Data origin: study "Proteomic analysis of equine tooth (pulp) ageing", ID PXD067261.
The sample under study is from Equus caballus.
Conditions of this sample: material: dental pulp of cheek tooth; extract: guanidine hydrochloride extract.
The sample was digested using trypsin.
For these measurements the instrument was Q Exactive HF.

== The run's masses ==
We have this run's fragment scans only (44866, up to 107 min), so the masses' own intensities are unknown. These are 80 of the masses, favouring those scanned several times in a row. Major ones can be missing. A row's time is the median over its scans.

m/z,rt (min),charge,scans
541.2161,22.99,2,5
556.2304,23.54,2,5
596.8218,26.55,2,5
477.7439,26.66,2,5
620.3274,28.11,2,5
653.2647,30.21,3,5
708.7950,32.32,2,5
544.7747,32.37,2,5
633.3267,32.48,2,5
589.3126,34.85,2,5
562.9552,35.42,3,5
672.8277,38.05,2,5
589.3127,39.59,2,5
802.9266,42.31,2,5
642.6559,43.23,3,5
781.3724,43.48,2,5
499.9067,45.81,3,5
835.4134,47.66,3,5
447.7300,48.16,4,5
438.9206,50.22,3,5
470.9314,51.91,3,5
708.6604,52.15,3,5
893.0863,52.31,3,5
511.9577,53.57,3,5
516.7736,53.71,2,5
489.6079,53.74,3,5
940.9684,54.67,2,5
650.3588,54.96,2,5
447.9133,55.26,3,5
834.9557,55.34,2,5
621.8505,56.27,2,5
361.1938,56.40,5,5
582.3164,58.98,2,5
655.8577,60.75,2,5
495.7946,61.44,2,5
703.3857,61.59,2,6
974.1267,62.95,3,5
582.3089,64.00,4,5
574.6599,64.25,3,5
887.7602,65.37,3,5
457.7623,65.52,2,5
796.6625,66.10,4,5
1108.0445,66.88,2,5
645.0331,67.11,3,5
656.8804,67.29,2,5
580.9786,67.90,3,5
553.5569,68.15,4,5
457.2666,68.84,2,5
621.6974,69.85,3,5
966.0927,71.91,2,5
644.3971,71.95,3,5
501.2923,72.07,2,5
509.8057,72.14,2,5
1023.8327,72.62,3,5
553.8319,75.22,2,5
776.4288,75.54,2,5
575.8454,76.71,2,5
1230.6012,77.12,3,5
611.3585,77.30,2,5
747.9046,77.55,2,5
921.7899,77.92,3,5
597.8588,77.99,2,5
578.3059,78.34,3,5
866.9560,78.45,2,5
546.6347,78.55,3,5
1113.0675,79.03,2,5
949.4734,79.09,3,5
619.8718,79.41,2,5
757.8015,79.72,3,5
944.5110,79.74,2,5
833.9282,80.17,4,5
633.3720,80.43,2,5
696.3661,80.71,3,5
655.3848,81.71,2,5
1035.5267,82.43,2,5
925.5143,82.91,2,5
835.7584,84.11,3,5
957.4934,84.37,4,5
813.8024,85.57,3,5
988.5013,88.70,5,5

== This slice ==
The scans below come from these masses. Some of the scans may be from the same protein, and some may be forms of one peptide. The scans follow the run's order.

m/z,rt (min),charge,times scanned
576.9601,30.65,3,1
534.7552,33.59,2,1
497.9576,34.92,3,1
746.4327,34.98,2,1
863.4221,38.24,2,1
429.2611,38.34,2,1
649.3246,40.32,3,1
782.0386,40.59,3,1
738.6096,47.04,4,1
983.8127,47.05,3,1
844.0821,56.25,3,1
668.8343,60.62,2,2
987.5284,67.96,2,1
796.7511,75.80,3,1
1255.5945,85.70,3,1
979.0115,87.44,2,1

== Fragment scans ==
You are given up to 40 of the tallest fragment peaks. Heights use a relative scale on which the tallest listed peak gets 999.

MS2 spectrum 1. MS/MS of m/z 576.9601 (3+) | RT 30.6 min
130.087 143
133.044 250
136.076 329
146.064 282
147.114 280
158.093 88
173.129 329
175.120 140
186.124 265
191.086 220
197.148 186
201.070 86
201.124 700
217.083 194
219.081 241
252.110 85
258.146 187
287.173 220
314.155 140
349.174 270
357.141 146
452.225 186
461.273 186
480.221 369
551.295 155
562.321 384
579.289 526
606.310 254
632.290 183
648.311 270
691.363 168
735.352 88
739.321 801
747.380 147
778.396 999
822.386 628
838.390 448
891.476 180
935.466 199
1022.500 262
ID: DLNHVC[Carbamidomethyl]VISETGKEK
Match probability: 99%
Source protein: Hypoxanthine phosphoribosyltransferase (HPRT1, F6SZG4)
Labelled peaks: 130.087 y1-NH3 | 133.044 immonium C(cam) | 147.114 y1 | 186.124 internal GK | 201.124 a2 | 217.083 internal SE | 252.110 internal NH | 258.146 y2-H2O | 287.173 internal TGK | 452.225 a4 | 461.273 y4 | 480.221 b4 | 551.295 a5 | 562.321 y5 | 579.289 b5 | 691.363 y6 | 739.321 b6 | 778.396 y7 | 838.390 b7 | 891.476 y8
Likely also present: MSISEGTVSDK, charge 2, m/z 577.28; its peaks: 219.081 b2 | 349.174 y3 | 606.310 y6 | 735.352 y7 | 822.386 y8 | 935.466 y9 | 1022.500 y10

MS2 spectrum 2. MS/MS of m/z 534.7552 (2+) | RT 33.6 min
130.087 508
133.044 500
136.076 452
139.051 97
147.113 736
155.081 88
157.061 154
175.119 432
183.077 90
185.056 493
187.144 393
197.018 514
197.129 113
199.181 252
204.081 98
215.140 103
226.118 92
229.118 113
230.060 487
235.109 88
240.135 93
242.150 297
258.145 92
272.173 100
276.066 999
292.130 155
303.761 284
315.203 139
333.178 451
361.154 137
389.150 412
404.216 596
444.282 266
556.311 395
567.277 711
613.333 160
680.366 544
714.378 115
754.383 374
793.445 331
ID: C[Carbamidomethyl]DIIYAGEK
Match probability: 99%
Source protein: Enoyl-CoA hydratase, mitochondrial (ECHS1, A0A9L0TSX4)
Labelled peaks: 130.087 y1-NH3 | 133.044 a1 | 136.076 immonium Y | 147.113 y1 | 229.118 internal DI | 235.109 internal YA | 258.145 y2-H2O | 276.066 b2 | 292.130 internal YAG | 333.178 y3 | 361.154 a3 | 389.150 b3 | 404.216 y4 | 567.277 y5 | 680.366 y6 | 793.445 y7

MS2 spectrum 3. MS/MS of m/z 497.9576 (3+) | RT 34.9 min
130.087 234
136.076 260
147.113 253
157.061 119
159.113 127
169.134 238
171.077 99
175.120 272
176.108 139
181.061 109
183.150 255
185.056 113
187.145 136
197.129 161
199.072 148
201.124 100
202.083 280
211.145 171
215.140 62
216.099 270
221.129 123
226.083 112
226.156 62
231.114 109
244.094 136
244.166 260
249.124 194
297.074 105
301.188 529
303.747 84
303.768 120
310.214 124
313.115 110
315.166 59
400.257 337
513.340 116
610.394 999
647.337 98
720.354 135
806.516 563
ID: NESNLKPVPIVGPK
Match probability: 99%
Source protein: Saccharopine dehydrogenase-like oxidoreductase (SCCPDH, F6VHF2)
Labelled peaks: 130.087 y1-NH3 | 147.113 y1 | 169.134 internal PV-CO | 183.150 internal PI-CO | 197.129 internal PV | 202.083 internal SN | 211.145 internal PI | 216.099 a2 | 226.083 b2-H2O | 226.156 y2-H2O | 244.094 b2 | 244.166 y2 | 301.188 y3 | 310.214 internal VPI | 313.115 b3-H2O | 315.166 internal SNL | 400.257 y4 | 513.340 y5 | 610.394 y6 | 806.516 y8

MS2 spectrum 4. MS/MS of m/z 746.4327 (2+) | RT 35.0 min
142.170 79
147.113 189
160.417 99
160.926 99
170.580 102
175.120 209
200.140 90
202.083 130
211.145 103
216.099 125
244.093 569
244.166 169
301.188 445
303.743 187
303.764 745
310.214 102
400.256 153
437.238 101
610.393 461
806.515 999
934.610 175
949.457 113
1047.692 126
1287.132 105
The same neutral mass as scan 3, in a different charge state and at about the same time. Shared peaks include that scan's b2, y1, y2, y3, y4, y6 and y8.
ID: NESNLKPVPIVGPK
Match probability: 99%
Source protein: Saccharopine dehydrogenase-like oxidoreductase (SCCPDH, F6VHF2)
Labelled peaks: 147.113 y1 | 202.083 internal SN | 211.145 internal PI | 216.099 a2 | 244.093 b2 | 244.166 y2 | 301.188 y3 | 310.214 internal VPI | 400.256 y4 | 610.393 y6 | 806.515 y8 | 934.610 y9 | 1047.692 y10

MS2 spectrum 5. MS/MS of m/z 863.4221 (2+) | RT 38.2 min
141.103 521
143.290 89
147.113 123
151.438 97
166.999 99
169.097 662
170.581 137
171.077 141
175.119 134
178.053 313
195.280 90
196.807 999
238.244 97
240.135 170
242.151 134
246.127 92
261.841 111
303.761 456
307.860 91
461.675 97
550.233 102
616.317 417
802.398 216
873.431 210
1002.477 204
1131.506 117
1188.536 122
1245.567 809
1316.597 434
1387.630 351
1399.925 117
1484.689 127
ID: LGAPAAGGEEAWGQQQR
Match probability: 99%
Source protein: HEXIM P-TEFb complex subunit 1 (HEXIM1, F7DSW2)
Labelled peaks: 141.103 internal AP-CO | 169.097 internal AP | 175.119 y1 | 240.135 internal APA | 242.151 b3 | 616.317 y5 | 802.398 y6 | 873.431 y7 | 1002.477 y8 | 1131.506 y9 | 1188.536 y10 | 1245.567 y11 | 1316.597 y12 | 1387.630 y13 | 1484.689 y14

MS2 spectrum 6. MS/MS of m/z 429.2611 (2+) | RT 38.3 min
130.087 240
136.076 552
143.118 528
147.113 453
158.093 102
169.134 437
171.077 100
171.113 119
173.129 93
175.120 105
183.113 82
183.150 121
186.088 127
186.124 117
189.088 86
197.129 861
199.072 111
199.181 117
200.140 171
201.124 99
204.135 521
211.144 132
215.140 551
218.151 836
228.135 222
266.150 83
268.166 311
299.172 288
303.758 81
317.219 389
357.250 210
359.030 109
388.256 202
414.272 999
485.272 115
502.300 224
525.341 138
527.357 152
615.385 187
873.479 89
ID: EILNALGK
Match probability: 99%
Source protein: Amine oxidase [flavin-containing] A (MAOA, Q5NU32)
Labelled peaks: 130.087 y1-NH3 | 147.113 y1 | 186.124 y2-H2O | 204.135 y2 | 215.140 a2 | 299.172 internal LNA | 317.219 y3 | 388.256 y4 | 485.272 y5-NH3 | 502.300 y5 | 615.385 y6

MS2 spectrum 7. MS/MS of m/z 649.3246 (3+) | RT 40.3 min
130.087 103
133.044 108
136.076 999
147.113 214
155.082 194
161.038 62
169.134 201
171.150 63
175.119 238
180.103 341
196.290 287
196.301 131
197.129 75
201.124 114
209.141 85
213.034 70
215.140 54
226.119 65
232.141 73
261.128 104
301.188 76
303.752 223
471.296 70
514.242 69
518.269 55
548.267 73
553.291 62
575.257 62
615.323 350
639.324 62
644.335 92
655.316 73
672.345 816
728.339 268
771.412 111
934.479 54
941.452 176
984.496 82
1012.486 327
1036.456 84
ID: HVNYVDVGGAYVGPTQNR
Match probability: 99%
Source protein: Amine oxidase [flavin-containing] A (MAOA, Q5NU32)
Labelled peaks: 136.076 immonium Y | 155.082 internal GP | 175.119 y1 | 209.141 a2 | 514.242 b4 | 518.269 y4 | 615.323 y5 | 655.316 y6-NH3 | 672.345 y6 | 728.339 b6 | 771.412 y7 | 934.479 y8 | 941.452 b9 | 984.496 a10 | 1012.486 b10

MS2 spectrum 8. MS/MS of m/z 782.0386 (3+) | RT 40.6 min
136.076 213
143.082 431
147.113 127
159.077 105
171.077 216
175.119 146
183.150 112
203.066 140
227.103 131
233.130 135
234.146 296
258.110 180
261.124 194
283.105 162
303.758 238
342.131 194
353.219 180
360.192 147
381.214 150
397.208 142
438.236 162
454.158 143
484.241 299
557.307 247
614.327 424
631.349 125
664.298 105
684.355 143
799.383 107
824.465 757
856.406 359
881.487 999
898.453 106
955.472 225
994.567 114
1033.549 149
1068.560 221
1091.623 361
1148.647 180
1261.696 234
ID: AADSSSAPEDSEKLVGDTVSYSK selected as M+1
Match probability: 99%
Source protein: Phosphate transporter (SLC20A2, A0A3Q2IET6)
Labelled peaks: 136.076 immonium Y | 143.082 b2 | 147.113 y1 | 234.146 y2 | 258.110 b3 | 342.131 internal PED | 397.208 y3 | 484.241 y4 | 684.355 y6 | 799.383 y7 | 856.406 y8 | 955.472 y9 | 1068.560 y10

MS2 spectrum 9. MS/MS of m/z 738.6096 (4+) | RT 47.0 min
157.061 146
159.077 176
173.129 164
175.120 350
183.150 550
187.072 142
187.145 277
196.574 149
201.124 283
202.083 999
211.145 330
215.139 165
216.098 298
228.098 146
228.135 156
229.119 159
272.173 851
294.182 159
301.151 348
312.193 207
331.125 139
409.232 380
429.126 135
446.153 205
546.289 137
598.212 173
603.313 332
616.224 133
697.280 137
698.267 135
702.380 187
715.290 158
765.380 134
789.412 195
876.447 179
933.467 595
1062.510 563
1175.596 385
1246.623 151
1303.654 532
ID: TNDDSTVPLTGSAGETVGALEGSSVGHHPR selected as M+3
Match probability: 99%
Source protein: Phosphate transporter (SLC20A2, A0A3Q2IET6)
Labelled peaks: 159.077 internal TG | 173.129 internal TV-CO | 175.120 y1 | 183.150 internal PL-CO | 187.072 internal GE | 187.145 internal LT-CO | 201.124 internal TV | 211.145 internal PL | 215.139 internal LT | 216.098 b2 | 228.135 internal VGA | 272.173 y2 | 294.182 internal PLT-H2O | 312.193 internal PLT | 331.125 b3 | 409.232 y3 | 429.126 b4-NH3 | 446.153 b4 | 546.289 y4 | 603.313 y5 | 616.224 b6-H2O | 702.380 y6 | 715.290 b7-H2O | 789.412 y7 | 876.447 y8 | 933.467 y9 | 1062.510 y10 | 1175.596 y11 | 1246.623 y12 | 1303.654 y13

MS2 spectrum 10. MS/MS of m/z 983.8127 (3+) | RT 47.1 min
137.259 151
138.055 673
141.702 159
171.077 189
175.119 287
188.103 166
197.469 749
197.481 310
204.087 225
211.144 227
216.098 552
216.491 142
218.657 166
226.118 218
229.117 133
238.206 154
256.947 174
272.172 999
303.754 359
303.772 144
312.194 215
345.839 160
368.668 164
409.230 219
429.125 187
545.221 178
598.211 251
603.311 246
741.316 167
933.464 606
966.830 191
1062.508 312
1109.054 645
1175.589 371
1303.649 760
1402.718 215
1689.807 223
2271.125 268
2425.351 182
ID: TNDDSTVPLTGSAGETVGALEGSSVGHHPR selected as M+1
Match probability: 90%
Source protein: Phosphate transporter (SLC20A2, A0A3Q2IET6)
Labelled peaks: 175.119 y1 | 188.103 a2 | 211.144 internal PL | 216.098 b2 | 272.172 y2 | 312.194 internal PLT | 409.230 y3 | 429.125 b4-NH3 | 603.311 y5 | 933.464 y9 | 1062.508 y10 | 1175.589 y11 | 1303.649 y13 | 1402.718 y14

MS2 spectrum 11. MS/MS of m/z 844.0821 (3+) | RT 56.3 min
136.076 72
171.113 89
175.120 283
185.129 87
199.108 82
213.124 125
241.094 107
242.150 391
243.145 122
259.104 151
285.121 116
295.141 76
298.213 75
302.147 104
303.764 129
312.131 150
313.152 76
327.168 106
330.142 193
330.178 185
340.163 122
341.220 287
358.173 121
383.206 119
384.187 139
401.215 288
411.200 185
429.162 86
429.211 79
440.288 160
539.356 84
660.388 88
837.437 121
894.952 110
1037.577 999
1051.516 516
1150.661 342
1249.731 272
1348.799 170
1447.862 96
ID: ASGGGVPTDDEQATGLEREVLMAAR
Match probability: 90%
Source protein: Cytochrome c oxidase subunit 5B, mitochondrial (ANKRD23, A0A3Q2HIK9)
Labelled peaks: 175.120 y1 | 259.104 internal SGGG | 302.147 a5 | 312.131 b5-H2O | 330.142 b5 | 358.173 internal QATG | 401.215 a6 | 411.200 b6-H2O | 429.162 internal PTDD | 429.211 b6 | 660.388 y6 | 837.437 y15²⁺ | 894.952 y16²⁺ | 1051.516 y19²⁺

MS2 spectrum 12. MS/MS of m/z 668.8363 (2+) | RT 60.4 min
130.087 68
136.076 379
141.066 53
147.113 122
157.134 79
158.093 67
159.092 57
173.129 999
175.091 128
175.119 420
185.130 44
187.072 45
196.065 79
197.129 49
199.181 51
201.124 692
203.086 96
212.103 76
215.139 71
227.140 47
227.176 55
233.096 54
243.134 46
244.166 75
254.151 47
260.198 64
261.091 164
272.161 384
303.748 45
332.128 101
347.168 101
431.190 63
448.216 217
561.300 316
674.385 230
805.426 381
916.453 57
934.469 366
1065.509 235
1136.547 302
ID: SLAMEMILTGDR
Match probability: 99%
Source protein: Enoyl-CoA hydratase, mitochondrial (ECHS1, A0A9L0TSX4)
Labelled peaks: 157.134 internal LA-CO | 158.093 y1-NH3 | 173.129 a2 | 175.091 internal AM-CO | 175.119 y1 | 185.130 internal LA | 197.129 internal LT-H2O | 199.181 internal IL-CO | 201.124 b2 | 203.086 internal AM | 215.139 internal LT | 227.176 internal IL | 233.096 internal ME-CO | 244.166 a3 | 254.151 b3-H2O | 261.091 internal ME | 272.161 b3 | 332.128 internal AME | 347.168 y3 | 431.190 y4-NH3 | 448.216 y4 | 561.300 y5 | 674.385 y6 | 805.426 y7 | 916.453 y8-H2O | 934.469 y8 | 1065.509 y9 | 1136.547 y10

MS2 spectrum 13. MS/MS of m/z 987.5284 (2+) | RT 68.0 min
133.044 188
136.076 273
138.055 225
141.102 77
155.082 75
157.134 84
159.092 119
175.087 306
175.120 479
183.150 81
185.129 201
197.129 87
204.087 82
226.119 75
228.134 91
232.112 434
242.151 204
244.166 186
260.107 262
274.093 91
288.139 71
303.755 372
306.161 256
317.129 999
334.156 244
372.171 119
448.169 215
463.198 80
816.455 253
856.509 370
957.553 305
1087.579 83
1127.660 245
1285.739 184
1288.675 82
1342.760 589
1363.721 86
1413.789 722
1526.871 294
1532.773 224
ID: C[Carbamidomethyl]VGMIAGGTGITPMLQVIR
Match probability: 99%
Source protein: NADH-cytochrome b5 reductase (CYB5R3, A0A9L0SKQ3)
Labelled peaks: 133.044 a1 | 157.134 internal IA-CO | 175.120 y1 | 185.129 internal IA | 228.134 internal QV | 232.112 a2 | 242.151 internal LQ | 260.107 b2 | 288.139 internal VGM | 317.129 b3 | 448.169 b4 | 856.509 y7 | 957.553 y8 | 1127.660 y10 | 1285.739 y12 | 1342.760 y13 | 1413.789 y14 | 1526.871 y15

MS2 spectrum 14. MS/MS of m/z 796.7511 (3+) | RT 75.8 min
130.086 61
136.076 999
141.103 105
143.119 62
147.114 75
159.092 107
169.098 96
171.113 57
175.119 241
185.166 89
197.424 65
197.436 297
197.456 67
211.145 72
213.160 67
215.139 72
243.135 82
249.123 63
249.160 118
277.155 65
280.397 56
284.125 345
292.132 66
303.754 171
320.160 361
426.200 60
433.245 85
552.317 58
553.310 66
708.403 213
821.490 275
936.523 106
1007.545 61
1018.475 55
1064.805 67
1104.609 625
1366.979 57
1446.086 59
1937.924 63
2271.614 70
ID: GVYIVGSSGFDSIPADLGVIYTR selected as M+2
Match probability: 90%
Source protein: Saccharopine dehydrogenase-like oxidoreductase (SCCPDH, F6VHF2)
Labelled peaks: 136.076 immonium Y | 141.103 internal PA-CO | 143.119 internal LG-CO | 169.098 internal PA | 171.113 internal LG | 175.119 y1 | 185.166 internal IV-CO | 211.145 internal IP | 213.160 internal IV | 249.160 internal YI-CO | 277.155 internal YI | 284.125 internal PAD | 292.132 internal SGF | 320.160 b3 | 433.245 b4 | 552.317 y4 | 708.403 y6 | 821.490 y7 | 936.523 y8 | 1007.545 y9 | 1104.609 y10

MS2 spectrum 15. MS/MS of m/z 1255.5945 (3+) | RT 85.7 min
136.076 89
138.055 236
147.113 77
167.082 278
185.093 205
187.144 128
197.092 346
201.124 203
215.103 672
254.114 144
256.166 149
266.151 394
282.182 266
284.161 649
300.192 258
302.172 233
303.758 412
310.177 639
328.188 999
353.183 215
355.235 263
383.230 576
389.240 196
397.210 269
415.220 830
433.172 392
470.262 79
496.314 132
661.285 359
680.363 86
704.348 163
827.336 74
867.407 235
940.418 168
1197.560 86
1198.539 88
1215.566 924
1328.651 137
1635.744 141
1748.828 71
ID: [Acetyl]-ATLSPSVVISDDEPGYDLDLFC[Carbamidomethyl]IPNHYAEDLEK
Match probability: 90%
Source protein: Hypoxanthine phosphoribosyltransferase (HPRT1, F6SZG4)
Labelled peaks: 136.076 immonium Y | 147.113 y1 | 167.082 internal SP-H2O | 185.093 internal SP | 197.092 b2-H2O | 201.124 internal LS | 215.103 b2 | 266.151 internal PSV-H2O | 284.161 internal PSV | 300.192 a3 | 302.172 internal TLS | 310.177 b3-H2O | 328.188 b3 | 383.230 internal PSVV | 389.240 y3 | 397.210 b4-H2O | 415.220 b4 | 433.172 internal PGYD | 496.314 internal PSVVI | 661.285 internal PGYDLD | 680.363 b7-H2O | 704.348 y6 | 867.407 y7 | 1197.560 y10-H2O | 1198.539 y10-NH3 | 1215.566 y10 | 1328.651 y11 | 1635.744 y13 | 1748.828 y14

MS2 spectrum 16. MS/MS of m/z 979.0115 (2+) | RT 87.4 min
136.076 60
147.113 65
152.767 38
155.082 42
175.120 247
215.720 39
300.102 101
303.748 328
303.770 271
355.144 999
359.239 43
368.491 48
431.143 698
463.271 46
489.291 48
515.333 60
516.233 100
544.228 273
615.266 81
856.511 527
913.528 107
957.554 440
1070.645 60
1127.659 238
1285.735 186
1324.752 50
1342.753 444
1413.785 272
Relative to scan 13, the neutral mass is about 17.03 Da lighter. Shared peaks include scan 13's y1, y7, y8, y10, y12, y13 and y14. Moved by the same mass: scan 13's b3 to 300.102, b4 to 431.143.
ID: C[Pyro-carbamidomethyl]VGMIAGGTGITPMLQVIR
Match probability: 70%
Alternative assignments: anything else, 30%
Source protein: NADH-cytochrome b5 reductase (CYB5R3, A0A9L0SKQ3), if the peptide is right
Labelled peaks: 175.120 y1 | 300.102 b3 | 431.143 b4 | 515.333 y4 | 516.233 a5 | 544.228 b5 | 615.266 b6 | 856.511 y7 | 957.554 y8 | 1070.645 y9 | 1127.659 y10 | 1285.735 y12 | 1324.752 y13-H2O | 1342.753 y13 | 1413.785 y14

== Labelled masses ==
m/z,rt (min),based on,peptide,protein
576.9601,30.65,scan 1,DLNHVC[Carbamidomethyl]VISETGKEK,HPRT1
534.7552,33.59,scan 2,C[Carbamidomethyl]DIIYAGEK,ECHS1
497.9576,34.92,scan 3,NESNLKPVPIVGPK,SCCPDH
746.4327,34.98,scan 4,NESNLKPVPIVGPK,SCCPDH
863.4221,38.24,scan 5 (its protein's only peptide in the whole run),LGAPAAGGEEAWGQQQR,HEXIM1 (rests on one peptide)
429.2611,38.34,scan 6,EILNALGK,MAOA
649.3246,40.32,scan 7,HVNYVDVGGAYVGPTQNR,MAOA
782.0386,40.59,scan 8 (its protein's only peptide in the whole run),AADSSSAPEDSEKLVGDTVSYSK selected as M+1,SLC20A2 (rests on one peptide)
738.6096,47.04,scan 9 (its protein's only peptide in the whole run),TNDDSTVPLTGSAGETVGALEGSSVGHHPR selected as M+3,SLC20A2 (rests on one peptide)
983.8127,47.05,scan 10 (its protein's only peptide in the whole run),TNDDSTVPLTGSAGETVGALEGSSVGHHPR selected as M+1,SLC20A2 (rests on one peptide)
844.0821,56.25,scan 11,ASGGGVPTDDEQATGLEREVLMAAR,ANKRD23
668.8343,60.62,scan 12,SLAMEMILTGDR,ECHS1
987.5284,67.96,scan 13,C[Carbamidomethyl]VGMIAGGTGITPMLQVIR,CYB5R3
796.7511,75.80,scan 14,GVYIVGSSGFDSIPADLGVIYTR selected as M+2,SCCPDH
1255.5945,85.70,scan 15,[Acetyl]-ATLSPSVVISDDEPGYDLDLFC[Carbamidomethyl]IPNHYAEDLEK,HPRT1
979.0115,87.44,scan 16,C[Pyro-carbamidomethyl]VGMIAGGTGITPMLQVIR (uncertain),"CYB5R3, if the peptide is right"

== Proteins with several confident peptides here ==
- Scans 1 and 15: 2 peptides of Hypoxanthine phosphoribosyltransferase (HPRT1, F6SZG4). These scans cover residues 2-34 and 201-215 of its 224 residues.
- Scans 2 and 12: 2 peptides of Enoyl-CoA hydratase, mitochondrial (ECHS1, A0A9L0TSX4). These scans cover residues 149-157 and 186-197 of its 284 residues.
- Scans 3, 4 and 14: 2 peptides of Saccharopine dehydrogenase-like oxidoreductase (SCCPDH, F6VHF2). These scans cover residues 280-302 and 350-363 of its 564 residues.
- Scans 6 and 7: 2 peptides of Amine oxidase [flavin-containing] A (MAOA, Q5NU32). These scans cover residues 59-76 and 458-465 of its 527 residues.
- Scans 8, 9 and 10: 2 peptides of Phosphate transporter (SLC20A2, A0A3Q2IET6). These scans cover residues 279-308 and 404-426 of its 653 residues.